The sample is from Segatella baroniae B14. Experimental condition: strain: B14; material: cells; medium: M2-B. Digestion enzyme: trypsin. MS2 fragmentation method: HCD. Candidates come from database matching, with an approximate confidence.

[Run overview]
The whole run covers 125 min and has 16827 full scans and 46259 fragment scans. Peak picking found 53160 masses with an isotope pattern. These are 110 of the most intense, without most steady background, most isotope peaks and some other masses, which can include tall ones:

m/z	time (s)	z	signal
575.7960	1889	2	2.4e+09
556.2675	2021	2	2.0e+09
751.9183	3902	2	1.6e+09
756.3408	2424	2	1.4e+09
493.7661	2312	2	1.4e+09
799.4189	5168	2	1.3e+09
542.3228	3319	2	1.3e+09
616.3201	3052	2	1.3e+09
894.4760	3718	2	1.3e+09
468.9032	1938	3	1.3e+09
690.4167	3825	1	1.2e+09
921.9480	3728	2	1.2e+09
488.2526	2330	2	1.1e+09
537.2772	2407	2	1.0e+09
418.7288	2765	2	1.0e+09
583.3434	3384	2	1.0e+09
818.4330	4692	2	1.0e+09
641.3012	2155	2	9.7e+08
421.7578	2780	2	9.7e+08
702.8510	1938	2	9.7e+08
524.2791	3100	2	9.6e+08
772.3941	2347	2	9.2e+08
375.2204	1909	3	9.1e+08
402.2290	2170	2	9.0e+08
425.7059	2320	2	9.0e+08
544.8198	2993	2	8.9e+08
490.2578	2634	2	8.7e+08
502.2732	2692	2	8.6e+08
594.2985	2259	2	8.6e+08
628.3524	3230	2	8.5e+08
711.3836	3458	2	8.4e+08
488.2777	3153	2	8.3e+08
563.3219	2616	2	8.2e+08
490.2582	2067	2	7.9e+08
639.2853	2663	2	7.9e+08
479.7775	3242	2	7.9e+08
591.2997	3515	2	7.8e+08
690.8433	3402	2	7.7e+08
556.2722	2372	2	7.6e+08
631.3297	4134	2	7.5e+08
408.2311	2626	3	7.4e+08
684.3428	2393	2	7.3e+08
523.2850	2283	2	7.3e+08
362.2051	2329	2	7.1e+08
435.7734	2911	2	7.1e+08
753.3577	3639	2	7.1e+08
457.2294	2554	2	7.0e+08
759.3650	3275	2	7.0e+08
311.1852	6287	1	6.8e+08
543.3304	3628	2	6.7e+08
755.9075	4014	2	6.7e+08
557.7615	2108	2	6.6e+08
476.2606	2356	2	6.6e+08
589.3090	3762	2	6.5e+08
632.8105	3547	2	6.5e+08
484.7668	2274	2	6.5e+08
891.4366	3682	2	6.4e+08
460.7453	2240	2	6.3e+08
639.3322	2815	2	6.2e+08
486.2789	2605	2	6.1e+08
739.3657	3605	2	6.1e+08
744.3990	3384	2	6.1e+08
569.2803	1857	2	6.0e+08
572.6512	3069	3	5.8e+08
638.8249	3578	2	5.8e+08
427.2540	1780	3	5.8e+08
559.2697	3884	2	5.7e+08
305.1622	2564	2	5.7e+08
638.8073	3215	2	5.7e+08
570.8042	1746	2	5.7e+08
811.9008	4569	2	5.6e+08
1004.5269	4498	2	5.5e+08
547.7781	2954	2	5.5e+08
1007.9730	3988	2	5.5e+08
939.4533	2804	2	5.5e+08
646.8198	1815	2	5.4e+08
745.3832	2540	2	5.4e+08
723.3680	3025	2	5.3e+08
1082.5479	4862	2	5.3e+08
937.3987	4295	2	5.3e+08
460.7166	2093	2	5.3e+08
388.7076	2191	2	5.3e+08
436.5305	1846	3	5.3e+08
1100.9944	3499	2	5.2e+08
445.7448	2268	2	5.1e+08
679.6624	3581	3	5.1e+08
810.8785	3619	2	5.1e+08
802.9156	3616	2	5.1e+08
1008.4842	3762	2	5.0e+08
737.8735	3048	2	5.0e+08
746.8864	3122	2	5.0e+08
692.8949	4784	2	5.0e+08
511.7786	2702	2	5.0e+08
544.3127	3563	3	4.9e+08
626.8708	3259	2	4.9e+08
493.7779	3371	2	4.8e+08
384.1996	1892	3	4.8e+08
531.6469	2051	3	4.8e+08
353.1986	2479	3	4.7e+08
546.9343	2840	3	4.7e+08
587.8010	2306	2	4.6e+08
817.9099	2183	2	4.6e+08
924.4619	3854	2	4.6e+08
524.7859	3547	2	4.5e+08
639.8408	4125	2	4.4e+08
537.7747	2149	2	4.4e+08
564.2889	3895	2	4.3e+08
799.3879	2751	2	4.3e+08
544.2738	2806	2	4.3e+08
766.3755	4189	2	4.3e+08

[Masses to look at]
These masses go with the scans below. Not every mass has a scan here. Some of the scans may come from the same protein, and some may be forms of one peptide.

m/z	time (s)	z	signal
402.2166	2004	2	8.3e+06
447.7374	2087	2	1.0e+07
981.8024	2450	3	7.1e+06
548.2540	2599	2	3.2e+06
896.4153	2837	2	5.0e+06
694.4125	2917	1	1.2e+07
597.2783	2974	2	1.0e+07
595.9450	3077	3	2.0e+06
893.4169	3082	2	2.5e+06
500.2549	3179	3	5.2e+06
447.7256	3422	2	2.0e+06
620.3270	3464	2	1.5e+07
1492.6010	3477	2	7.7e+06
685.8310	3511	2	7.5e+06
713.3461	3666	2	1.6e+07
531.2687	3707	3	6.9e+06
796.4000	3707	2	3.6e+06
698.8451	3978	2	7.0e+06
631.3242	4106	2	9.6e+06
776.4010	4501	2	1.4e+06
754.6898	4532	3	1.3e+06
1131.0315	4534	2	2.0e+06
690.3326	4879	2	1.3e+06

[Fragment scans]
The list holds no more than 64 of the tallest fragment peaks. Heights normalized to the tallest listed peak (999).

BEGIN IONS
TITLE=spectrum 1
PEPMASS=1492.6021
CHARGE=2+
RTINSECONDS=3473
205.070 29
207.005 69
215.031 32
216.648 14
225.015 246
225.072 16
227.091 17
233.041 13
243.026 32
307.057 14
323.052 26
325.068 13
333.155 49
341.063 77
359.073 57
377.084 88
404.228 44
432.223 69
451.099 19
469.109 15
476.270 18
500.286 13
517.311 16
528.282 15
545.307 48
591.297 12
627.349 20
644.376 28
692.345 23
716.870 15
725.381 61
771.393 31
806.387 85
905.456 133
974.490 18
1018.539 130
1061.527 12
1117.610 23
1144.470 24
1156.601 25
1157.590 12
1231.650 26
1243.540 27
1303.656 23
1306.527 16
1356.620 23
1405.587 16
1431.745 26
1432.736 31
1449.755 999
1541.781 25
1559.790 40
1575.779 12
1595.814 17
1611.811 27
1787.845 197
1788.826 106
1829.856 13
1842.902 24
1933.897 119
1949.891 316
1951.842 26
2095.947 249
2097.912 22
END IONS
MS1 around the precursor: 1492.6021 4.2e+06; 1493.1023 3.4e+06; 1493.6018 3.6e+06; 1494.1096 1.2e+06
Candidate peptides: no reliable match

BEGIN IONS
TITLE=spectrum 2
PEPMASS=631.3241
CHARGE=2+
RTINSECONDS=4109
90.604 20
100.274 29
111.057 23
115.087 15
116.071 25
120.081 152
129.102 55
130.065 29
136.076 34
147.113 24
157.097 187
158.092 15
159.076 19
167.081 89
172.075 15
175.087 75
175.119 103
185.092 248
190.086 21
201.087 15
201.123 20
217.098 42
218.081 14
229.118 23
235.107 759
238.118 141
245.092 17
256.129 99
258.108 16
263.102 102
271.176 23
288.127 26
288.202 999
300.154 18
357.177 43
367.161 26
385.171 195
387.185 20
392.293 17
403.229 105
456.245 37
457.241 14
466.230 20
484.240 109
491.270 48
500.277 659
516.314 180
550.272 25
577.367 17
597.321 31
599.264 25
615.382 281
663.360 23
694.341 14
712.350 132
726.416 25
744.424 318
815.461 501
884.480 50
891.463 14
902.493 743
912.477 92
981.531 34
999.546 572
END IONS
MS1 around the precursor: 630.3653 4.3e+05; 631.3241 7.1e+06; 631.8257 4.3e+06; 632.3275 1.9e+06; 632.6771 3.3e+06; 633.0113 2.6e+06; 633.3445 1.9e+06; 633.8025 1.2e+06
Candidate peptides:
  DFPSAEVIDLR (confidence 0.99)
Source protein: Outer membrane lipoprotein carrier protein LolA (PBR_2615, D8DYX0, Segatella baroniae)
Explained peaks:
m/z 175.119: y1 +R
m/z 288.202: y2 +L
m/z 403.229: y3 +D
m/z 516.314: y4 +I
m/z 615.382: y5 +V
m/z 744.424: y6 +E
m/z 815.461: y7 +A
m/z 902.493: y8 +S
m/z 999.546: y9 +P
m/z 500.277: y9++
m/z 263.102: b2 +DF
m/z 158.092: y1-NH3
m/z 271.176: y2-NH3
m/z 726.416: y6-H2O
m/z 884.480: y8-H2O
m/z 981.531: y9-H2O
m/z 491.270: y9-H2O++
m/z 245.092: b2-H2O
m/z 235.107: a2
m/z 157.097: internal-PS-CO
m/z 159.076: internal-SA
m/z 167.081: internal-PS-H2O
m/z 185.092: internal-PS
m/z 201.087: internal-AE
m/z 201.123: internal-EV-CO
m/z 229.118: internal-EV
m/z 238.118: internal-PSA-H2O
m/z 256.129: internal-PSA
m/z 300.154: internal-AEV
m/z 385.171: internal-PSAE
m/z 387.185: internal-SAEV
m/z 484.240: internal-PSAEV
m/z 597.321: internal-PSAEVI
m/z 120.081: imm F
Apparently also in the isolation window: AADLDILGGNFR (2+, m/z 631.33): b3 258.108, y5 550.272, y6 663.360, y8 891.463

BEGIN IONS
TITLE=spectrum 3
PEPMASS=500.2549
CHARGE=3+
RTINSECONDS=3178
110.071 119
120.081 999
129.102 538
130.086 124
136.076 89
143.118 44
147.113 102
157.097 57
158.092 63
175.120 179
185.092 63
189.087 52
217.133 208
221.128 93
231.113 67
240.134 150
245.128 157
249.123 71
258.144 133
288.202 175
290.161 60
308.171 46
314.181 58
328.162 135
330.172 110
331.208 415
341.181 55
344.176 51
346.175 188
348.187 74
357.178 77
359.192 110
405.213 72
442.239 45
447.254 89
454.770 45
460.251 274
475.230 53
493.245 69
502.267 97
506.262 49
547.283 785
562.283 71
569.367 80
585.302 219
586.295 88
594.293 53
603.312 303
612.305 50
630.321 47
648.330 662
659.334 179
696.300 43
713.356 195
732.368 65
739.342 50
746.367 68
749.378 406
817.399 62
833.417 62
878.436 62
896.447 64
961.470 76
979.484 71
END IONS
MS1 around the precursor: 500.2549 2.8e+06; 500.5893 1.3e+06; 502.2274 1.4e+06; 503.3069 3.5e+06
Candidate peptides:
  KEPFTFTTSEGVR (confidence 0.99)
Source protein: Dipeptidyl-peptidase IV (PBR_2001, D8DWG8, Segatella baroniae)
Explained peaks:
m/z 175.120: y1 +R
m/z 331.208: y3 +GV
m/z 460.251: y4 +E
m/z 547.283: y5 +S
m/z 648.330: y6 +T
m/z 749.378: y7 +T
m/z 896.447: y8 +F
m/z 258.144: b2 +KE
m/z 502.267: b4 +PF
m/z 603.312: b5 +T
m/z 158.092: y1-NH3
m/z 314.181: y3-NH3
m/z 442.239: y4-H2O
m/z 630.321: y6-H2O
m/z 878.436: y8-H2O
m/z 979.484: y9-H2O
m/z 612.305: y11-H2O++
m/z 240.134: b2-H2O
m/z 585.302: b5-H2O
m/z 732.368: b6-H2O
m/z 833.417: b7-H2O
m/z 129.102: internal-GV-CO
m/z 157.097: internal-GV
m/z 189.087: internal-TS
m/z 217.133: internal-PF-CO
m/z 221.128: internal-FT-CO
m/z 231.113: internal-FT-H2O
m/z 245.128: internal-PF
m/z 249.123: internal-FT
m/z 346.175: internal-PFT
m/z 493.245: internal-PFTF
m/z 594.293: internal-PFTFT
m/z 120.081: imm F
Apparently also in the isolation window: LKDLVIASPDVGGSK (3+, m/z 500.29): y1 147.113, y4 348.187, y5 447.254, y6 562.283, b5 569.367, y7 659.334, y8 746.367, y9 817.399

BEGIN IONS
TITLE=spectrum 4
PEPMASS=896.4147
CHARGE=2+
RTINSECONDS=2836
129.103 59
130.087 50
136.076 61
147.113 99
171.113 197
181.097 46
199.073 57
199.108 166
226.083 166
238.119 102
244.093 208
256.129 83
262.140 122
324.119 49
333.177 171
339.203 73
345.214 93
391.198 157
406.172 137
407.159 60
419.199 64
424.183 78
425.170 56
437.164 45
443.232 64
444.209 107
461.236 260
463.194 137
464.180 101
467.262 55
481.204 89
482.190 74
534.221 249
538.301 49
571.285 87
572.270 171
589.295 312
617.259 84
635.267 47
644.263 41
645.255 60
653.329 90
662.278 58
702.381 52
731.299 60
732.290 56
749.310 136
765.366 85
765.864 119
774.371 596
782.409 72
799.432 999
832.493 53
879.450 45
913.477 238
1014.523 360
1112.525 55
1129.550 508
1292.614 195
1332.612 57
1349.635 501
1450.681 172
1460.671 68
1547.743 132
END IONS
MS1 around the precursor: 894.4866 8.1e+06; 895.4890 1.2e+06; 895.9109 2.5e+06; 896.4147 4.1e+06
Candidate peptides:
  ENPTGYDTNPIQQADK at M+1 (confidence 0.99)
Source protein: Dipeptidyl-peptidase IV (PBR_2001, D8DWG8, Segatella baroniae)
Explained peaks:
m/z 147.113: y1 +K
m/z 262.140: y2 +D
m/z 333.177: y3 +A
m/z 461.236: y4 +Q
m/z 589.295: y5 +Q
m/z 702.381: y6 +I
m/z 799.432: y7 +P
m/z 913.477: y8 +N
m/z 1014.523: y9 +T
m/z 1129.550: y10 +D
m/z 1292.614: y11 +Y
m/z 1349.635: y12 +G
m/z 1450.681: y13 +T
m/z 1547.743: y14 +P
m/z 774.371: y14++
m/z 244.093: b2 +EN
m/z 662.278: b6
m/z 129.103: y1-H2O
m/z 130.087: y1-NH3
m/z 444.209: y4-NH3
m/z 571.285: y5-H2O
m/z 572.270: y5-NH3
m/z 782.409: y7-NH3
m/z 1112.525: y10-NH3
m/z 1332.612: y12-NH3
m/z 765.366: y14-H2O++
m/z 765.864: y14-NH3++
m/z 226.083: b2-H2O
m/z 324.119: b3-NH3
m/z 424.183: b4-H2O
m/z 425.170: b4-NH3
m/z 481.204: b5-H2O
m/z 482.190: b5-NH3
m/z 644.263: b6-H2O
m/z 645.255: b6-NH3
m/z 171.113: internal-PT-CO
m/z 181.097: internal-PT-H2O
m/z 199.108: internal-PT
m/z 238.119: internal-PTG-H2O
m/z 256.129: internal-PTG
m/z 339.203: internal-PIQ
m/z 437.164: internal-TGYD
m/z 467.262: internal-PIQQ
m/z 534.221: internal-PTGYD
m/z 538.301: internal-PIQQA
m/z 635.267: internal-PTGYDT
m/z 653.329: internal-PIQQAD
m/z 136.076: imm Y

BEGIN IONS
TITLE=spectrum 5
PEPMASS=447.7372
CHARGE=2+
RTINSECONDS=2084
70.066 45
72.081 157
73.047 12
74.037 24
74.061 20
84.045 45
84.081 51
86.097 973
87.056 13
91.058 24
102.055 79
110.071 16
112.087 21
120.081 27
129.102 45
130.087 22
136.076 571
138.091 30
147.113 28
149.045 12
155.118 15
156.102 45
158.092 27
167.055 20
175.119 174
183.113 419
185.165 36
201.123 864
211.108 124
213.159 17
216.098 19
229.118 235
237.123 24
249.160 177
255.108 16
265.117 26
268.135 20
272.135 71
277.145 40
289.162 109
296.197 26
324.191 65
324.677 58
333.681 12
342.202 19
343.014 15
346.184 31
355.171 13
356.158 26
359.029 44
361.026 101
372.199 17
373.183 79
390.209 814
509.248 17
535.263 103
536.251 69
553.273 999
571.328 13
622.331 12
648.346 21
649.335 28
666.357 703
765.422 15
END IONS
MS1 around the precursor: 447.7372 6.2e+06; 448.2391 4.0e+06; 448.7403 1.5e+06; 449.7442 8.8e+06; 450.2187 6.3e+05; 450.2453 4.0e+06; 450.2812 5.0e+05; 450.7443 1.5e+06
Candidate peptides:
  EVLYTNR (confidence 0.99)
Source protein: Dipeptidyl-peptidase IV (PBR_2001, D8DWG8, Segatella baroniae)
Explained peaks:
m/z 175.119: y1 +R
m/z 289.162: y2 +N
m/z 390.209: y3 +T
m/z 553.273: y4 +Y
m/z 666.357: y5 +L
m/z 333.681: y5++
m/z 765.422: y6 +V
m/z 229.118: b2 +EV
m/z 342.202: b3 +L
m/z 158.092: y1-NH3
m/z 272.135: y2-NH3
m/z 372.199: y3-H2O
m/z 373.183: y3-NH3
m/z 535.263: y4-H2O
m/z 536.251: y4-NH3
m/z 268.135: y4-H2O++
m/z 648.346: y5-H2O
m/z 649.335: y5-NH3
m/z 324.677: y5-H2O++
m/z 211.108: b2-H2O
m/z 324.191: b3-H2O
m/z 102.055: a1
m/z 201.123: a2
m/z 185.165: internal-VL-CO
m/z 213.159: internal-VL
m/z 216.098: internal-TN
m/z 237.123: internal-YT-CO
m/z 265.117: internal-YT
m/z 72.081: imm V
m/z 74.061: imm T
m/z 84.045: imm E-H2O
m/z 86.097: imm L/I
m/z 87.056: imm N
m/z 112.087: imm R-NH3
m/z 136.076: imm Y

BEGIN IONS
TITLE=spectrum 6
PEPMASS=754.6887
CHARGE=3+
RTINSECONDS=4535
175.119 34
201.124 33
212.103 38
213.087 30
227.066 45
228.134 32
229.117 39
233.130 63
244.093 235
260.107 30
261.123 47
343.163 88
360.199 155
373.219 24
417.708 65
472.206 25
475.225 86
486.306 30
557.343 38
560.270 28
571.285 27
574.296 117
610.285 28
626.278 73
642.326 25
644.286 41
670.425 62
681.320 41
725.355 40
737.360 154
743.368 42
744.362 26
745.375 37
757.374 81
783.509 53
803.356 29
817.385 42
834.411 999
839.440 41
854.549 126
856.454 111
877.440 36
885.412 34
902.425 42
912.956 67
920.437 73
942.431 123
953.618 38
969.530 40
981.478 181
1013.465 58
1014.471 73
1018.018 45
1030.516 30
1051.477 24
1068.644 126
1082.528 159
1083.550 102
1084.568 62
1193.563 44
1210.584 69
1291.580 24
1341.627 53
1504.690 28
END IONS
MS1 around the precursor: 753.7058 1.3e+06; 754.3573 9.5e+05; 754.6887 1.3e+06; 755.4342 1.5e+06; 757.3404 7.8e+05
Candidate peptides:
  DQVETALYMQTFPYVDANR at M+1 (confidence 0.99)
Source protein: Dipeptidyl-peptidase IV (PBR_2001, D8DWG8, Segatella baroniae)
Explained peaks:
m/z 175.119: y1 +R
m/z 360.199: y3 +AN
m/z 475.225: y4 +D
m/z 574.296: y5 +V
m/z 737.360: y6 +Y
m/z 834.411: y7 +P
m/z 417.708: y7++
m/z 981.478: y8 +F
m/z 1082.528: y9 +T
m/z 1210.584: y10 +Q
m/z 1341.627: y11 +M
m/z 1504.690: y12 +Y
m/z 244.093: b2 +DQ
m/z 343.163: b3 +V
m/z 472.206: b4 +E
m/z 644.286: b6 +TA
m/z 757.374: b7 +L
m/z 920.437: b8 +Y
m/z 1051.477: b9 +M
m/z 817.385: y7-NH3
m/z 1193.563: y10-NH3
m/z 227.066: b2-NH3
m/z 626.278: b6-H2O
m/z 902.425: b8-H2O
m/z 201.124: internal-VE-CO
m/z 228.134: internal-QV
m/z 229.117: internal-VE
m/z 233.130: internal-PY-CO
m/z 260.107: internal-MQ
m/z 261.123: internal-PY

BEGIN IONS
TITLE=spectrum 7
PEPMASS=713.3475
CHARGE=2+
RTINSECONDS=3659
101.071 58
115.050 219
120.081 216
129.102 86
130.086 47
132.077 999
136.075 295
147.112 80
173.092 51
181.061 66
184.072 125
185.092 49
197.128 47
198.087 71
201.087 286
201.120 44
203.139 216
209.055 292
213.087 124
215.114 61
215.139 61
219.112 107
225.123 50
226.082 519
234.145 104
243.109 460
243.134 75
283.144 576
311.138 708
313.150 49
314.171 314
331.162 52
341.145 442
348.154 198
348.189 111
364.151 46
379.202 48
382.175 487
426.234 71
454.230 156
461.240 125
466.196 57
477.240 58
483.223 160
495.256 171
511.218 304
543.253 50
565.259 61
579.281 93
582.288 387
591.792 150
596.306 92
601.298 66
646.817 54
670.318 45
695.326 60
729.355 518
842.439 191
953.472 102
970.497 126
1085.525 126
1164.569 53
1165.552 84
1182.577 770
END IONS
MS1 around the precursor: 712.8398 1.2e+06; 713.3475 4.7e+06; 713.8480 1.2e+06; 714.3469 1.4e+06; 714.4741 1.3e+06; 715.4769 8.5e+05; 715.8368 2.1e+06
Candidate peptides:
  NQPDQIFSFNSK at M+1 (confidence 0.99)
Source protein: Outer membrane lipoprotein carrier protein LolA (PBR_2615, D8DYX0, Segatella baroniae)
Explained peaks:
m/z 147.112: y1 +K
m/z 234.145: y2 +S
m/z 348.189: y3 +N
m/z 495.256: y4 +F
m/z 582.288: y5 +S
m/z 729.355: y6 +F
m/z 842.439: y7 +I
m/z 970.497: y8 +Q
m/z 1085.525: y9 +D
m/z 1182.577: y10 +P
m/z 591.792: y10++
m/z 243.109: b2 +NQ
m/z 129.102: y1-H2O
m/z 130.086: y1-NH3
m/z 331.162: y3-NH3
m/z 477.240: y4-H2O
m/z 565.259: y5-NH3
m/z 953.472: y8-NH3
m/z 1164.569: y10-H2O
m/z 1165.552: y10-NH3
m/z 646.817: y11-H2O++
m/z 226.082: b2-NH3
m/z 215.114: a2
m/z 341.145: internal-QPD
m/z 382.175: internal-FSF
m/z 454.230: internal-PDQI
m/z 601.298: internal-PDQIF
m/z 101.071: imm Q
m/z 120.081: imm F

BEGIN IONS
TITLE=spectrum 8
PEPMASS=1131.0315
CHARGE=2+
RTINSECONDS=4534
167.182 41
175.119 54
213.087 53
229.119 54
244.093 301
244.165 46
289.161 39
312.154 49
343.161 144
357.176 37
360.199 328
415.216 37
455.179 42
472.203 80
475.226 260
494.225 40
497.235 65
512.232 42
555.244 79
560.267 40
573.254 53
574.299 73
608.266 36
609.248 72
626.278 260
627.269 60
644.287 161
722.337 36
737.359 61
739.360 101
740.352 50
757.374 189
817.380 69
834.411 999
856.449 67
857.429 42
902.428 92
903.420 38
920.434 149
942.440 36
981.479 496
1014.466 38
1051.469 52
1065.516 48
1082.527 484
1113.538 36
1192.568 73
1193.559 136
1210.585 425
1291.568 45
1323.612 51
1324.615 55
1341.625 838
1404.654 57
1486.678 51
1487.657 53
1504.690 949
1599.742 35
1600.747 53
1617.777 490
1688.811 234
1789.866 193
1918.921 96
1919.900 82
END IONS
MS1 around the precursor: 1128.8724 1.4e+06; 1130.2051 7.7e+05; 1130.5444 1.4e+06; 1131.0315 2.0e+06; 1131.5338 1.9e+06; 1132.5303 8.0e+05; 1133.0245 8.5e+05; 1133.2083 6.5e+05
Candidate peptides:
  DQVETALYMQTFPYVDANR (confidence 0.99)
Source protein: Dipeptidyl-peptidase IV (PBR_2001, D8DWG8, Segatella baroniae)
Explained peaks:
m/z 175.119: y1 +R
m/z 289.161: y2 +N
m/z 360.199: y3 +A
m/z 475.226: y4 +D
m/z 574.299: y5 +V
m/z 737.359: y6 +Y
m/z 834.411: y7 +P
m/z 981.479: y8 +F
m/z 1082.527: y9 +T
m/z 1210.585: y10 +Q
m/z 1341.625: y11 +M
m/z 1504.690: y12 +Y
m/z 1617.777: y13 +L
m/z 1688.811: y14 +A
m/z 1789.866: y15 +T
m/z 244.093: b2 +DQ
m/z 343.161: b3 +V
m/z 472.203: b4 +E
m/z 573.254: b5 +T
m/z 644.287: b6 +A
m/z 757.374: b7 +L
m/z 920.434: b8 +Y
m/z 1051.469: b9 +M
m/z 817.380: y7-NH3
m/z 1192.568: y10-H2O
m/z 1193.559: y10-NH3
m/z 1323.612: y11-H2O
m/z 1486.678: y12-H2O
m/z 1487.657: y12-NH3
m/z 1600.747: y13-NH3
m/z 455.179: b4-NH3
m/z 555.244: b5-H2O
m/z 626.278: b6-H2O
m/z 627.269: b6-NH3
m/z 739.360: b7-H2O
m/z 740.352: b7-NH3
m/z 902.428: b8-H2O
m/z 229.119: internal-VE
m/z 357.176: internal-QVE
m/z 415.216: internal-ETAL
m/z 1324.615: y11-H2O 13C

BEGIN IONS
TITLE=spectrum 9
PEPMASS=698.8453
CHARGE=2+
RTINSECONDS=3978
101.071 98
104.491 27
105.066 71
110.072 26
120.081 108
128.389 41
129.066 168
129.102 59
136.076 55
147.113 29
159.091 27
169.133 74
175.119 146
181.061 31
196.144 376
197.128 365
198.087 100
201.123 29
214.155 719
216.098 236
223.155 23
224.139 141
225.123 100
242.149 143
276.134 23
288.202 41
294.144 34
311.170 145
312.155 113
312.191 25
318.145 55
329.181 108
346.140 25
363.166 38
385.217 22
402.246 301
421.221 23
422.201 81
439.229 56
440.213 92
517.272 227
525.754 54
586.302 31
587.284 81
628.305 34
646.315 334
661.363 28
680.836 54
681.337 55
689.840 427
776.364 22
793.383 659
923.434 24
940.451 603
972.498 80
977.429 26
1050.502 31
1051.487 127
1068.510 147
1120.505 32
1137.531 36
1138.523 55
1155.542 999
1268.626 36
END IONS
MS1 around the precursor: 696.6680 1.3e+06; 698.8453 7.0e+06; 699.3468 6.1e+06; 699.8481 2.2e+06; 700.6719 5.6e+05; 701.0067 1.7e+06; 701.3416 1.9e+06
Candidate peptides:
  QISQFFEDNLR (confidence 0.99)
Source protein: Dipeptidyl-peptidase IV (PBR_2001, D8DWG8, Segatella baroniae)
Explained peaks:
m/z 175.119: y1 +R
m/z 288.202: y2 +L
m/z 402.246: y3 +N
m/z 517.272: y4 +D
m/z 646.315: y5 +E
m/z 793.383: y6 +F
m/z 940.451: y7 +F
m/z 1068.510: y8 +Q
m/z 1155.542: y9 +S
m/z 1268.626: y10 +I
m/z 242.149: b2 +QI
m/z 329.181: b3 +S
m/z 385.217: y3-NH3
m/z 628.305: y5-H2O
m/z 1050.502: y8-H2O
m/z 1051.487: y8-NH3
m/z 525.754: y8-H2O++
m/z 1137.531: y9-H2O
m/z 1138.523: y9-NH3
m/z 224.139: b2-H2O
m/z 225.123: b2-NH3
m/z 311.170: b3-H2O
m/z 312.155: b3-NH3
m/z 439.229: b4-H2O
m/z 440.213: b4-NH3
m/z 586.302: b5-H2O
m/z 587.284: b5-NH3
m/z 977.429: b8-H2O
m/z 101.071: a1
m/z 214.155: a2
m/z 689.840: precursor-H2O++
m/z 198.087: internal-SQ-H2O
m/z 201.123: internal-IS
m/z 216.098: internal-SQ
m/z 276.134: internal-QF
m/z 363.166: internal-SQF
m/z 120.081: imm F

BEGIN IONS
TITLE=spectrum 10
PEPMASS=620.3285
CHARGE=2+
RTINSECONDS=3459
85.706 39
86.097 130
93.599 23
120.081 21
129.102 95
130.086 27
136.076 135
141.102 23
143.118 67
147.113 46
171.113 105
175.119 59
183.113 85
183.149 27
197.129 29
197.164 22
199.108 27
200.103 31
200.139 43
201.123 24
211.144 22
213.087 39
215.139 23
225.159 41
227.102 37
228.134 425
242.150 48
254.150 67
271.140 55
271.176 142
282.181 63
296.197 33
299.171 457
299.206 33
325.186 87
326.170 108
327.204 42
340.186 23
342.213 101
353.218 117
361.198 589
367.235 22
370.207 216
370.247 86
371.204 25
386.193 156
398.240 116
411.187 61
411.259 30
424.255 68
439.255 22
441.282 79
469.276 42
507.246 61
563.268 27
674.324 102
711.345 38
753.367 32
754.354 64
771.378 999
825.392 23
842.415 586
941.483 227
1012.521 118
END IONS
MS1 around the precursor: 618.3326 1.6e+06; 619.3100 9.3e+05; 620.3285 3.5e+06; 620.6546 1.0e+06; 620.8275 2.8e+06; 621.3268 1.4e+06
Candidate peptides:
  AGVAVAPPTDWR (confidence 0.99)
Source protein: Dipeptidyl-peptidase IV (PBR_2001, D8DWG8, Segatella baroniae)
Explained peaks:
m/z 175.119: y1 +R
m/z 361.198: y2 +W
m/z 674.324: y5 +PTD
m/z 771.378: y6 +P
m/z 386.193: y6++
m/z 842.415: y7 +A
m/z 941.483: y8 +V
m/z 1012.521: y9 +A
m/z 228.134: b3 +AGV
m/z 299.171: b4 +A
m/z 398.240: b5 +V
m/z 469.276: b6 +A
m/z 753.367: y6-H2O
m/z 754.354: y6-NH3
m/z 825.392: y7-NH3
m/z 200.139: a3
m/z 271.176: a4
m/z 370.247: a5
m/z 441.282: a6
m/z 143.118: internal-VA-CO
m/z 171.113: internal-VA
m/z 199.108: internal-PT
m/z 242.150: internal-AVA
m/z 327.204: internal-GVAV
m/z 411.187: internal-PPTD

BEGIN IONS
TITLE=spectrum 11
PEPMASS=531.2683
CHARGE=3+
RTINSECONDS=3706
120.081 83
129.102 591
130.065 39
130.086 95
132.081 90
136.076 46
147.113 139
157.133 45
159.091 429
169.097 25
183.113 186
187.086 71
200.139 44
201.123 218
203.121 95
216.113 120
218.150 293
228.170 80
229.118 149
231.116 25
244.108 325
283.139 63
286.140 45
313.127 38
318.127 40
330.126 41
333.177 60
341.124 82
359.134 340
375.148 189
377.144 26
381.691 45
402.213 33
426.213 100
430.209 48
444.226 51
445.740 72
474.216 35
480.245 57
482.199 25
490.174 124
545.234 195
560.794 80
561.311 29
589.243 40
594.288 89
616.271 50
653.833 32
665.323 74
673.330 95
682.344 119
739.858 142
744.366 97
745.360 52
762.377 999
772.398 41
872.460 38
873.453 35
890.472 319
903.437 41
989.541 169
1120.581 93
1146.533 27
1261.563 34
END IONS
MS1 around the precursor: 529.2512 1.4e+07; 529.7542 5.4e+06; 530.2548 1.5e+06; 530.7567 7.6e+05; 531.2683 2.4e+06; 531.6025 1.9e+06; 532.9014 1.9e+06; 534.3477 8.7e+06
Candidate peptides:
  LDGWMVKPANFDAK (confidence 0.99)
Source protein: Dipeptidyl-peptidase IV (PBR_2001, D8DWG8, Segatella baroniae)
Explained peaks:
m/z 147.113: y1 +K
m/z 218.150: y2 +A
m/z 333.177: y3 +D
m/z 480.245: y4 +F
m/z 594.288: y5 +N
m/z 665.323: y6 +A
m/z 762.377: y7 +P
m/z 381.691: y7++
m/z 890.472: y8 +K
m/z 445.740: y8++
m/z 989.541: y9 +V
m/z 1120.581: y10 +M
m/z 560.794: y10++
m/z 653.833: y11++ +W
m/z 682.344: y12++ +G
m/z 739.858: y13++ +D
m/z 229.118: b2 +LD
m/z 286.140: b3 +G
m/z 129.102: y1-H2O
m/z 130.086: y1-NH3
m/z 200.139: y2-H2O
m/z 744.366: y7-H2O
m/z 872.460: y8-H2O
m/z 873.453: y8-NH3
m/z 201.123: a2
m/z 169.097: internal-PA
m/z 203.121: internal-MV-CO
m/z 216.113: internal-GW-CO
m/z 228.170: internal-VK
m/z 231.116: internal-MV
m/z 244.108: internal-GW
m/z 283.139: internal-PAN
m/z 318.127: internal-WM
m/z 359.134: internal-DGW
m/z 375.148: internal-GWM
m/z 377.144: internal-NFD
m/z 430.209: internal-PANF
m/z 474.216: internal-GWMV
m/z 490.174: internal-DGWM
m/z 545.234: internal-PANFD
m/z 616.271: internal-PANFDA
m/z 120.081: imm F
m/z 159.091: imm W

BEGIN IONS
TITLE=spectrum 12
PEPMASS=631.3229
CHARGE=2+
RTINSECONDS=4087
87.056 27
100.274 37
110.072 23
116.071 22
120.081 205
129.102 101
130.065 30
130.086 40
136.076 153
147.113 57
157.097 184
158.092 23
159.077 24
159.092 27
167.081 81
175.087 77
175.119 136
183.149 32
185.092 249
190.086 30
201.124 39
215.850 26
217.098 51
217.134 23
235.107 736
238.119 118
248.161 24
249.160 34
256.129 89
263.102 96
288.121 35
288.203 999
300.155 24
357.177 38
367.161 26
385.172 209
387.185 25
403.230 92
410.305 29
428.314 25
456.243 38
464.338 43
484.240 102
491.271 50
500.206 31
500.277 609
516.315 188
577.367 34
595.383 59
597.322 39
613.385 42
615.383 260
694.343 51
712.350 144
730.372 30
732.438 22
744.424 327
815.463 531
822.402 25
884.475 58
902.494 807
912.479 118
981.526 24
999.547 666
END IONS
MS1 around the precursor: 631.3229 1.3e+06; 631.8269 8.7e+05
Same precursor as scan 2 and at about the same time. The peaks in common include that scan's y3, y4, y5, y6, y7, y8, y9 and y9++.
Candidate peptides:
  DFPSAEVIDLR (confidence 0.99)
Source protein: Outer membrane lipoprotein carrier protein LolA (PBR_2615, D8DYX0, Segatella baroniae)
Explained peaks:
m/z 175.119: y1 +R
m/z 288.203: y2 +L
m/z 403.230: y3 +D
m/z 516.315: y4 +I
m/z 615.383: y5 +V
m/z 744.424: y6 +E
m/z 815.463: y7 +A
m/z 902.494: y8 +S
m/z 999.547: y9 +P
m/z 500.277: y9++
m/z 263.102: b2 +DF
m/z 158.092: y1-NH3
m/z 491.271: y9-H2O++
m/z 235.107: a2
m/z 157.097: internal-PS-CO
m/z 159.077: internal-SA
m/z 167.081: internal-PS-H2O
m/z 185.092: internal-PS
m/z 238.119: internal-PSA-H2O
m/z 256.129: internal-PSA
m/z 288.121: internal-SAE
m/z 300.155: internal-AEV
m/z 385.172: internal-PSAE
m/z 387.185: internal-SAEV
m/z 484.240: internal-PSAEV
m/z 597.322: internal-PSAEVI
m/z 120.081: imm F

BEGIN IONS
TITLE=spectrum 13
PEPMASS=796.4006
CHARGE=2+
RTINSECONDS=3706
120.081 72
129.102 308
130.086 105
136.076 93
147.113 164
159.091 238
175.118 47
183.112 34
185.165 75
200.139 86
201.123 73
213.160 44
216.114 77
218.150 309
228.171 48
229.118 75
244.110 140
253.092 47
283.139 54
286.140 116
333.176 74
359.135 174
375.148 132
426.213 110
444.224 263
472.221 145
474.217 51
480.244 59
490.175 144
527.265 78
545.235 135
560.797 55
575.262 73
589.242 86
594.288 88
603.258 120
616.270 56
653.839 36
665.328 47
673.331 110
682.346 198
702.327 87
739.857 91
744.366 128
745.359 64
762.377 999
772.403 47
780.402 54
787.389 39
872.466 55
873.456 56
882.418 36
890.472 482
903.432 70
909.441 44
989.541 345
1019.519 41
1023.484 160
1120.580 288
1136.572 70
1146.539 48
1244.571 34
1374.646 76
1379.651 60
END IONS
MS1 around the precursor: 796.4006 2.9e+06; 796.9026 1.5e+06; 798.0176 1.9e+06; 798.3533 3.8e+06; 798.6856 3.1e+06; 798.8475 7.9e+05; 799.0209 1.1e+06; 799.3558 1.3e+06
The same neutral mass as scan 11, at another charge and at about the same time. The peaks in common include that scan's y7, y8, y9, y10, y10++, y11++, y12++ and y13++.
Candidate peptides:
  LDGWMVKPANFDAK (confidence 0.99)
Source protein: Dipeptidyl-peptidase IV (PBR_2001, D8DWG8, Segatella baroniae)
Explained peaks:
m/z 147.113: y1 +K
m/z 218.150: y2 +A
m/z 333.176: y3 +D
m/z 480.244: y4 +F
m/z 594.288: y5 +N
m/z 665.328: y6 +A
m/z 762.377: y7 +P
m/z 890.472: y8 +K
m/z 989.541: y9 +V
m/z 1120.580: y10 +M
m/z 560.797: y10++
m/z 653.839: y11++ +W
m/z 682.346: y12++ +G
m/z 739.857: y13++ +D
m/z 229.118: b2 +LD
m/z 286.140: b3 +G
m/z 472.221: b4 +W
m/z 603.258: b5 +M
m/z 702.327: b6 +V
m/z 1374.646: b12
m/z 129.102: y1-H2O
m/z 130.086: y1-NH3
m/z 200.139: y2-H2O
m/z 744.366: y7-H2O
m/z 872.466: y8-H2O
m/z 201.123: a2
m/z 444.224: a4
m/z 575.262: a5
m/z 787.389: precursor-H2O++
m/z 228.171: internal-VK
m/z 283.139: internal-PAN
m/z 359.135: internal-DGW
m/z 375.148: internal-GWM
m/z 474.217: internal-GWMV
m/z 490.175: internal-DGWM
m/z 545.235: internal-PANFD
m/z 616.270: internal-PANFDA
m/z 120.081: imm F
m/z 159.091: imm W

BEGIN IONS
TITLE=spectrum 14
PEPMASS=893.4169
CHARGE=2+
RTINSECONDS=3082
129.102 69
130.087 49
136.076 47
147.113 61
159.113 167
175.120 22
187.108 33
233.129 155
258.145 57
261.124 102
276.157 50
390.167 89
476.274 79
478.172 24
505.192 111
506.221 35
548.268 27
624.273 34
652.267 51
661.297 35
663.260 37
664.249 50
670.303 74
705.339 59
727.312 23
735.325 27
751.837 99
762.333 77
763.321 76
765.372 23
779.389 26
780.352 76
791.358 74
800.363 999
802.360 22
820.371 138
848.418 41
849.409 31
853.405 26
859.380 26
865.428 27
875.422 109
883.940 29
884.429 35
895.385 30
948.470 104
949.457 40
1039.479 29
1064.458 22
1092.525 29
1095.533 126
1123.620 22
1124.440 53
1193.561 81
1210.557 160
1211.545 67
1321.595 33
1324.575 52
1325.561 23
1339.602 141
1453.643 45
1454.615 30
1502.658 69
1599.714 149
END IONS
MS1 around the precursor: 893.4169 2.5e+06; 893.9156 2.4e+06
Candidate peptides:
  SVPYEDFKDNDSLEK (confidence 0.90)
Source protein: NADH-quinone oxidoreductase subunit B (nuoB, D8DWP0, Segatella baroniae)
Explained peaks:
m/z 147.113: y1 +K
m/z 276.157: y2 +E
m/z 476.274: y4 +SL
m/z 705.339: y6 +ND
m/z 820.371: y7 +D
m/z 948.470: y8 +K
m/z 1095.533: y9 +F
m/z 548.268: y9++
m/z 1210.557: y10 +D
m/z 1339.602: y11 +E
m/z 670.303: y11++
m/z 1502.658: y12 +Y
m/z 751.837: y12++
m/z 1599.714: y13 +P
m/z 800.363: y13++
m/z 187.108: b2 +SV
m/z 129.102: y1-H2O
m/z 130.087: y1-NH3
m/z 258.145: y2-H2O
m/z 802.360: y7-H2O
m/z 1321.595: y11-H2O
m/z 661.297: y11-H2O++
m/z 791.358: y13-H2O++
m/z 1064.458: b9-NH3
m/z 159.113: a2
m/z 233.129: internal-PY-CO
m/z 261.124: internal-PY
m/z 390.167: internal-PYE
m/z 505.192: internal-PYED
m/z 780.352: internal-PYEDFK
m/z 136.076: imm Y

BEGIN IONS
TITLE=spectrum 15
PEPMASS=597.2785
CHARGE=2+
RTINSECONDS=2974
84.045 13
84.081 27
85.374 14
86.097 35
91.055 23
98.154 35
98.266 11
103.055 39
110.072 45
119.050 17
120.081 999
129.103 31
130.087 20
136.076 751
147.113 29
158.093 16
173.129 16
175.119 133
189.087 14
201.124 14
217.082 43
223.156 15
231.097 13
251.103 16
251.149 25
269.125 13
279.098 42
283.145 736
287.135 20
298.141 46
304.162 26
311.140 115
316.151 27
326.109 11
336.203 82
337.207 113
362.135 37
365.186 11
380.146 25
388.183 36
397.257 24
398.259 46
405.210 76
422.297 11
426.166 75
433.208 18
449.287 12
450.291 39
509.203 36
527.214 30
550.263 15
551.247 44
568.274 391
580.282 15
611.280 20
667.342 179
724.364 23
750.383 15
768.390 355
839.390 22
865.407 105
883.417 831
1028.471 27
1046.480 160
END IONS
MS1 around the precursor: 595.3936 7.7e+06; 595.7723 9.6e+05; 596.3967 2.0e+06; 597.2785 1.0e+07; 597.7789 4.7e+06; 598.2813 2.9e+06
Candidate peptides:
  FYDTVYTER (confidence 0.99)
Source protein: Dipeptidyl-peptidase IV (PBR_2001, D8DWG8, Segatella baroniae)
Explained peaks:
m/z 175.119: y1 +R
m/z 304.162: y2 +E
m/z 405.210: y3 +T
m/z 568.274: y4 +Y
m/z 667.342: y5 +V
m/z 768.390: y6 +T
m/z 883.417: y7 +D
m/z 1046.480: y8 +Y
m/z 311.140: b2 +FY
m/z 426.166: b3 +D
m/z 527.214: b4 +T
m/z 158.093: y1-NH3
m/z 287.135: y2-NH3
m/z 388.183: y3-NH3
m/z 550.263: y4-H2O
m/z 551.247: y4-NH3
m/z 750.383: y6-H2O
m/z 865.407: y7-H2O
m/z 433.208: y7-H2O++
m/z 1028.471: y8-H2O
m/z 509.203: b4-H2O
m/z 283.145: a2
m/z 173.129: internal-TV-CO
m/z 189.087: internal-DT-CO
m/z 201.124: internal-TV
m/z 217.082: internal-DT
m/z 231.097: internal-TE
m/z 251.103: internal-YD-CO
m/z 279.098: internal-YD
m/z 298.141: internal-DTV-H2O
m/z 316.151: internal-DTV
m/z 362.135: internal-YDT-H2O
m/z 380.146: internal-YDT
m/z 84.045: imm E-H2O
m/z 120.081: imm F
m/z 136.076: imm Y

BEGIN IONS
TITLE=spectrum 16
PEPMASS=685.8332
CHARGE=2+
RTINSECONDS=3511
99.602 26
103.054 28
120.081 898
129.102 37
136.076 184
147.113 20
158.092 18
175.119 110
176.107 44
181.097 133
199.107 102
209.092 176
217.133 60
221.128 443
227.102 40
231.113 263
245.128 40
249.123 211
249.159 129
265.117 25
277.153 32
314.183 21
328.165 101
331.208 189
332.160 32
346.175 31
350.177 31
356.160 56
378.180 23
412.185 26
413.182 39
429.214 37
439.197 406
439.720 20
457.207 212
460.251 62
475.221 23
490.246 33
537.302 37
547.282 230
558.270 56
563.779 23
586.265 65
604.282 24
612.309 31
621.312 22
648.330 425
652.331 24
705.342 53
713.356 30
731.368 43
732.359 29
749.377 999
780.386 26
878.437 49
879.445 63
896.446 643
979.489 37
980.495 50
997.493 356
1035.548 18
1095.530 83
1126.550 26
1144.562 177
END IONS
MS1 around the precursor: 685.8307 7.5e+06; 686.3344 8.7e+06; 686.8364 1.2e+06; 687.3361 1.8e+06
Against scan 3, the neutral mass is about 128.09 Da lighter. The peaks in common include that scan's y1, y3, y4, y5, y6, y7 and y8. Shifted by that mass: that scan's b5 to 475.221 (b4 here).
Candidate peptides:
  EPFTFTTSEGVR (confidence 0.99)
Source protein: Dipeptidyl-peptidase IV (PBR_2001, D8DWG8, Segatella baroniae)
Explained peaks:
m/z 175.119: y1 +R
m/z 331.208: y3 +GV
m/z 460.251: y4 +E
m/z 547.282: y5 +S
m/z 648.330: y6 +T
m/z 749.377: y7 +T
m/z 896.446: y8 +F
m/z 997.493: y9 +T
m/z 1144.562: y10 +F
m/z 621.312: y11++ +P
m/z 227.102: b2 +EP
m/z 475.221: b4 +FT
m/z 158.092: y1-NH3
m/z 314.183: y3-NH3
m/z 731.368: y7-H2O
m/z 878.437: y8-H2O
m/z 439.720: y8-H2O++
m/z 979.489: y9-H2O
m/z 490.246: y9-H2O++
m/z 1126.550: y10-H2O
m/z 563.779: y10-H2O++
m/z 612.309: y11-H2O++
m/z 209.092: b2-H2O
m/z 356.160: b3-H2O
m/z 457.207: b4-H2O
m/z 199.107: a2
m/z 346.175: a3
m/z 217.133: internal-PF-CO
m/z 221.128: internal-FT-CO
m/z 231.113: internal-FT-H2O
m/z 245.128: internal-PF
m/z 249.123: internal-FT
m/z 120.081: imm F

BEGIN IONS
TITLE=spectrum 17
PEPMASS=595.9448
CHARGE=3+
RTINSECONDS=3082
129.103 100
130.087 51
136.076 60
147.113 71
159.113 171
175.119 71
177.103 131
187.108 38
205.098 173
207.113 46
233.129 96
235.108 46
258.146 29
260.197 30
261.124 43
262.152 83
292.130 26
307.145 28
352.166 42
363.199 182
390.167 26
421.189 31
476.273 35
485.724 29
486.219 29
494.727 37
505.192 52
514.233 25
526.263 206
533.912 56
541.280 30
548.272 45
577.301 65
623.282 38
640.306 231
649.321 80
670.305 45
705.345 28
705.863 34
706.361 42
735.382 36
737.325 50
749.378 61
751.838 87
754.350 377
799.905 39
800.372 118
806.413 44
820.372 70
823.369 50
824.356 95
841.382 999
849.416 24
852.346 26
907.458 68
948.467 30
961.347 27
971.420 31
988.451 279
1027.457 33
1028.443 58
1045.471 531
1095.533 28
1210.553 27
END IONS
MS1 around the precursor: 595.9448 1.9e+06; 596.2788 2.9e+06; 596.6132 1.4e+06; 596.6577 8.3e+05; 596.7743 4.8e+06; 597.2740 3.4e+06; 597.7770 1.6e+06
Same neutral mass as scan 14, in a different charge state and at about the same time. Recurring here: that scan's y7, y8, y9, y9++, y10, y11++, y12++ and y13++.
Candidate peptides:
  SVPYEDFKDNDSLEK (confidence 0.99)
Source protein: NADH-quinone oxidoreductase subunit B (nuoB, D8DWP0, Segatella baroniae)
Explained peaks:
m/z 147.113: y1 +K
m/z 476.273: y4 +SLE
m/z 705.345: y6 +ND
m/z 820.372: y7 +D
m/z 948.467: y8 +K
m/z 1095.533: y9 +F
m/z 548.272: y9++
m/z 1210.553: y10 +D
m/z 670.305: y11++ +E
m/z 751.838: y12++ +Y
m/z 800.372: y13++ +P
m/z 533.912: y13+++
m/z 187.108: b2 +SV
m/z 129.103: y1-H2O
m/z 130.087: y1-NH3
m/z 258.146: y2-H2O
m/z 841.382: y14-NH3++
m/z 159.113: a2
m/z 390.167: internal-PYE
m/z 505.192: internal-PYED
m/z 136.076: imm Y
Apparently also in the isolation window: FGFSNNYTSR (2+, m/z 596.77): y1 175.119, b2 205.098, y2 262.152, b3 352.166, y3 363.199, y4 526.263, y5 640.306, y6 754.350, y8 988.451, y9 1045.471

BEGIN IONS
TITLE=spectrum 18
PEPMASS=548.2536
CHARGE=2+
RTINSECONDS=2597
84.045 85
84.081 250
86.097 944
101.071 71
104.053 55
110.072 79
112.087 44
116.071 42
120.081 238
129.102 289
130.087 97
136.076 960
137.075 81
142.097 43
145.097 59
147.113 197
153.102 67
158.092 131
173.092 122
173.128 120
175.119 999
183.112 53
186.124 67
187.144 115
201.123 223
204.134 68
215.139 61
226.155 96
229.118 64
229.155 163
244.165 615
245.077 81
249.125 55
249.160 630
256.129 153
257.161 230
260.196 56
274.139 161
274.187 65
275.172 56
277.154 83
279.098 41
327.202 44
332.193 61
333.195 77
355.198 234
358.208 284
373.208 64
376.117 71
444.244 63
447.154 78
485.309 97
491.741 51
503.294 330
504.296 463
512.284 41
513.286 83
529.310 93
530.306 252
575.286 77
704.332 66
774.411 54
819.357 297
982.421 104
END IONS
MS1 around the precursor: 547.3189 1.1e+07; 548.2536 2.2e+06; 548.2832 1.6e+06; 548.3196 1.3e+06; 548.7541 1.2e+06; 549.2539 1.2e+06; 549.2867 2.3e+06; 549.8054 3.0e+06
Candidate peptides:
  LYDEMAEPK (confidence 0.99)
Source protein: NADH-quinone oxidoreductase subunit B (nuoB, D8DWP0, Segatella baroniae)
Explained peaks:
m/z 147.113: y1 +K
m/z 244.165: y2 +P
m/z 373.208: y3 +E
m/z 444.244: y4 +A
m/z 575.286: y5 +M
m/z 704.332: y6 +E
m/z 819.357: y7 +D
m/z 982.421: y8 +Y
m/z 277.154: b2 +LY
m/z 129.102: y1-H2O
m/z 130.087: y1-NH3
m/z 226.155: y2-H2O
m/z 355.198: y3-H2O
m/z 249.160: a2
m/z 245.077: internal-DE
m/z 279.098: internal-YD
m/z 376.117: internal-DEM
m/z 447.154: internal-DEMA
m/z 84.045: imm E-H2O
m/z 84.081: imm K-NH3
m/z 86.097: imm L/I
m/z 104.053: imm M
m/z 136.076: imm Y

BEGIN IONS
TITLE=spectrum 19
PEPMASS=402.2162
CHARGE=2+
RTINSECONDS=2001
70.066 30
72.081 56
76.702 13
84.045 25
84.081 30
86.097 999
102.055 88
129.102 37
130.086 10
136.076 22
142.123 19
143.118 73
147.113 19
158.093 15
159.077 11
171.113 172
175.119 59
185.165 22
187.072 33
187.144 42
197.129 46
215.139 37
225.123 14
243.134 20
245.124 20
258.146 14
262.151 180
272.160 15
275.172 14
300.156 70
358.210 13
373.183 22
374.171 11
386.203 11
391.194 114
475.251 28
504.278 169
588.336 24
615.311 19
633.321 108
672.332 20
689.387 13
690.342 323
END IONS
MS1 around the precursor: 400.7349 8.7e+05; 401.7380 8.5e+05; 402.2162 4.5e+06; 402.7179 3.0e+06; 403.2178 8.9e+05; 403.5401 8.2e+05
Candidate peptides:
  LGELESR (confidence 0.99)
Source protein: Dipeptidyl-peptidase IV (PBR_2001, D8DWG8, Segatella baroniae)
Explained peaks:
m/z 175.119: y1 +R
m/z 262.151: y2 +S
m/z 391.194: y3 +E
m/z 504.278: y4 +L
m/z 633.321: y5 +E
m/z 690.342: y6 +G
m/z 171.113: b2 +LG
m/z 300.156: b3 +E
m/z 158.093: y1-NH3
m/z 245.124: y2-NH3
m/z 373.183: y3-H2O
m/z 374.171: y3-NH3
m/z 615.311: y5-H2O
m/z 672.332: y6-H2O
m/z 143.118: a2
m/z 272.160: a3
m/z 159.077: internal-GE-CO
m/z 187.072: internal-GE
m/z 215.139: internal-EL-CO
m/z 225.123: internal-EL-H2O
m/z 243.134: internal-EL
m/z 84.045: imm E-H2O
m/z 86.097: imm L/I
m/z 102.055: imm E

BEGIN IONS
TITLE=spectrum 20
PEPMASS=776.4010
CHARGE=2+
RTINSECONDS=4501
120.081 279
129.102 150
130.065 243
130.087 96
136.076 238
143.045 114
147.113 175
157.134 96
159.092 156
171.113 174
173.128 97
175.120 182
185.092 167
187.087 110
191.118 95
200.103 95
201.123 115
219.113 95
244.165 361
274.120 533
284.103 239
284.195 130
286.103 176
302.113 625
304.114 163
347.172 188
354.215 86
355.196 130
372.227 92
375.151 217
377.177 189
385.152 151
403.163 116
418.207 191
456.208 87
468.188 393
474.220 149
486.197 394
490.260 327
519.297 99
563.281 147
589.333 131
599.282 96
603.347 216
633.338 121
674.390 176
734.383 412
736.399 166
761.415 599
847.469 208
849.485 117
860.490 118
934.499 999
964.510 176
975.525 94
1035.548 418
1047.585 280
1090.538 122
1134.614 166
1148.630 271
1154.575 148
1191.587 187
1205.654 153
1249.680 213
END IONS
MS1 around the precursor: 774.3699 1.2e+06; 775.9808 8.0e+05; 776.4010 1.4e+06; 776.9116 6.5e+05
Candidate peptides:
  DWTTISITNFQPK at M+1 (confidence 0.99)
Source protein: Outer membrane lipoprotein carrier protein LolA (PBR_2615, D8DYX0, Segatella baroniae)
Explained peaks:
m/z 147.113: y1 +K
m/z 244.165: y2 +P
m/z 372.227: y3 +Q
m/z 519.297: y4 +F
m/z 633.338: y5 +N
m/z 734.383: y6 +T
m/z 847.469: y7 +I
m/z 934.499: y8 +S
m/z 1047.585: y9 +I
m/z 1148.630: y10 +T
m/z 1249.680: y11 +T
m/z 302.113: b2 +DW
m/z 403.163: b3 +T
m/z 129.102: y1-H2O
m/z 130.087: y1-NH3
m/z 354.215: y3-H2O
m/z 355.196: y3-NH3
m/z 284.103: b2-H2O
m/z 385.152: b3-H2O
m/z 486.197: b4-H2O
m/z 599.282: b5-H2O
m/z 274.120: a2
m/z 173.128: internal-IS-CO
m/z 201.123: internal-IS
m/z 120.081: imm F
m/z 159.092: imm W

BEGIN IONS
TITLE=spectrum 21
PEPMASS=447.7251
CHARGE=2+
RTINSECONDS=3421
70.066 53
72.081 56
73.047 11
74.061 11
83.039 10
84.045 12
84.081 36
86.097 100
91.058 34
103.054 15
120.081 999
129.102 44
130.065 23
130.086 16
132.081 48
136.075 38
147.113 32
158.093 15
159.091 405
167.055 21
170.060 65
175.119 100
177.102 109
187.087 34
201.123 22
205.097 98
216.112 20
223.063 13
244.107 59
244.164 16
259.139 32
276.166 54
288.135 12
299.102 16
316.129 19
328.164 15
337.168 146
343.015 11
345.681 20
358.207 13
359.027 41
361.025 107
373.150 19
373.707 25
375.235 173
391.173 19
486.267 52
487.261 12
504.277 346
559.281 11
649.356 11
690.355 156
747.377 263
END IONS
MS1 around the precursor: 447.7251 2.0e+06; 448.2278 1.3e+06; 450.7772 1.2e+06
Candidate peptides:
  FGWEVTR (confidence 0.99)
Source protein: NADH-quinone oxidoreductase subunit B (nuoB, D8DWP0, Segatella baroniae)
Explained peaks:
m/z 175.119: y1 +R
m/z 276.166: y2 +T
m/z 375.235: y3 +V
m/z 504.277: y4 +E
m/z 690.355: y5 +W
m/z 345.681: y5++
m/z 747.377: y6 +G
m/z 205.097: b2 +FG
m/z 391.173: b3 +W
m/z 158.093: y1-NH3
m/z 259.139: y2-NH3
m/z 358.207: y3-NH3
m/z 486.267: y4-H2O
m/z 337.168: y5-NH3++
m/z 187.087: b2-H2O
m/z 177.102: a2
m/z 201.123: internal-VT
m/z 216.112: internal-GW-CO
m/z 244.107: internal-GW
m/z 288.135: internal-WE-CO
m/z 316.129: internal-WE
m/z 373.150: internal-GWE
m/z 72.081: imm V
m/z 74.061: imm T
m/z 84.045: imm E-H2O
m/z 120.081: imm F
m/z 159.091: imm W

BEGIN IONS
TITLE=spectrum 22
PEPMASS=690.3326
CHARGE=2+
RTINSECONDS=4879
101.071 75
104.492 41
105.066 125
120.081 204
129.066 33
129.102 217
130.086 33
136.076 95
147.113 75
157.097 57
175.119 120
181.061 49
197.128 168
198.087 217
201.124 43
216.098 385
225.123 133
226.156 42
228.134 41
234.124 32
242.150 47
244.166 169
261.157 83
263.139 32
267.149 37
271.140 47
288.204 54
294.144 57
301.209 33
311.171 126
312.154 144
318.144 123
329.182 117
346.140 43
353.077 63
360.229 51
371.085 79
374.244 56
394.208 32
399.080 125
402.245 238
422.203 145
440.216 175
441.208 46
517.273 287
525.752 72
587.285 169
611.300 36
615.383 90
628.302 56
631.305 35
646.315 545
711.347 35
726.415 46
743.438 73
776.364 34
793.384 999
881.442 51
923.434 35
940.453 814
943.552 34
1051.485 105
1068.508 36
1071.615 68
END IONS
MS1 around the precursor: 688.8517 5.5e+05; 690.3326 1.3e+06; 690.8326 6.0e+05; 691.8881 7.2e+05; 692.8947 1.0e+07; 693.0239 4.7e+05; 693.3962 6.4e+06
Against scan 9, the neutral mass is about 17.03 Da lighter. Shared peaks include scan 9's y1, y2, y3, y4, y5, y6, y7 and y8. Shifted by that mass: that scan's b2 to 225.123, b3 to 312.154.
Candidate peptides:
  [Gln->pyro-Glu]-QISQFFEDNLR (confidence 0.99)
Source protein: Dipeptidyl-peptidase IV (PBR_2001, D8DWG8, Segatella baroniae)
Explained peaks:
m/z 175.119: y1 +R
m/z 288.204: y2 +L
m/z 402.245: y3 +N
m/z 517.273: y4 +D
m/z 646.315: y5 +E
m/z 793.384: y6 +F
m/z 940.453: y7 +F
m/z 1068.508: y8 +Q
m/z 225.123: b2 +[Gln->pyro-Glu]-QI
m/z 312.154: b3 +S
m/z 440.216: b4 +Q
m/z 587.285: b5 +F
m/z 628.302: y5-H2O
m/z 776.364: y6-NH3
m/z 923.434: y7-NH3
m/z 1051.485: y8-NH3
m/z 525.752: y8-H2O++
m/z 294.144: b3-H2O
m/z 422.203: b4-H2O
m/z 197.128: a2
m/z 198.087: internal-SQ-H2O
m/z 201.124: internal-IS
m/z 216.098: internal-SQ
m/z 228.134: internal-NL
m/z 311.171: internal-ISQ-H2O
m/z 329.182: internal-ISQ
m/z 101.071: imm Q
m/z 120.081: imm F

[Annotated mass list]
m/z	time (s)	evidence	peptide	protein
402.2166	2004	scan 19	LGELESR	Dipeptidyl-peptidase IV (D8DWG8)
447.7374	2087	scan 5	EVLYTNR	Dipeptidyl-peptidase IV (D8DWG8)
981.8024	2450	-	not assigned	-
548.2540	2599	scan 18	LYDEMAEPK	nuoB
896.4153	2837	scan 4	ENPTGYDTNPIQQADK at M+1	Dipeptidyl-peptidase IV (D8DWG8)
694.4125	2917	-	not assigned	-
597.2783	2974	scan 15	FYDTVYTER	Dipeptidyl-peptidase IV (D8DWG8)
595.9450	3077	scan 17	SVPYEDFKDNDSLEK	nuoB
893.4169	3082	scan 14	SVPYEDFKDNDSLEK	nuoB
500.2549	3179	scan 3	KEPFTFTTSEGVR	Dipeptidyl-peptidase IV (D8DWG8)
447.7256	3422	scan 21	FGWEVTR	nuoB
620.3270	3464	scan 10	AGVAVAPPTDWR	Dipeptidyl-peptidase IV (D8DWG8)
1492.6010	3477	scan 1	not assigned	-
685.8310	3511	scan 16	EPFTFTTSEGVR	Dipeptidyl-peptidase IV (D8DWG8)
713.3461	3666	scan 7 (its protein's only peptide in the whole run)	NQPDQIFSFNSK at M+1	Outer membrane lipoprotein carrier protein LolA (D8DYX0) (rests on one peptide)
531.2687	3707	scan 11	LDGWMVKPANFDAK	Dipeptidyl-peptidase IV (D8DWG8)
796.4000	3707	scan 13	LDGWMVKPANFDAK	Dipeptidyl-peptidase IV (D8DWG8)
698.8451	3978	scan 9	QISQFFEDNLR	Dipeptidyl-peptidase IV (D8DWG8)
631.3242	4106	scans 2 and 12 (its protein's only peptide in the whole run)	DFPSAEVIDLR	Outer membrane lipoprotein carrier protein LolA (D8DYX0) (rests on one peptide)
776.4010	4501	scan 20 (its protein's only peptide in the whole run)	DWTTISITNFQPK at M+1	Outer membrane lipoprotein carrier protein LolA (D8DYX0) (rests on one peptide)
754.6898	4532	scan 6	DQVETALYMQTFPYVDANR at M+1	Dipeptidyl-peptidase IV (D8DWG8)
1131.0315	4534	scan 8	DQVETALYMQTFPYVDANR	Dipeptidyl-peptidase IV (D8DWG8)
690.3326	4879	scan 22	[Gln->pyro-Glu]-QISQFFEDNLR	Dipeptidyl-peptidase IV (D8DWG8)

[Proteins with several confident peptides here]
- Scans 2, 7, 12 and 20: 3 peptides of Outer membrane lipoprotein carrier protein LolA (PBR_2615, D8DYX0, Segatella baroniae). These scans cover residues 6-41 of its 41 residues.
- Scans 3, 4, 5, 6, 8, 9, 10, 11, 13, 15, 16, 19 and 22: 10 peptides of Dipeptidyl-peptidase IV (PBR_2001, D8DWG8, Segatella baroniae). These scans cover residues 478-504, 571-596, 622-642, 649-664, 701-707 and 723-733 of its 733 residues.
- Scans 14, 17, 18 and 21: 3 peptides of NADH-quinone oxidoreductase subunit B (nuoB, D8DWP0, Segatella baroniae). These scans cover residues 11-25, 81-87 and 113-121 of its 254 residues.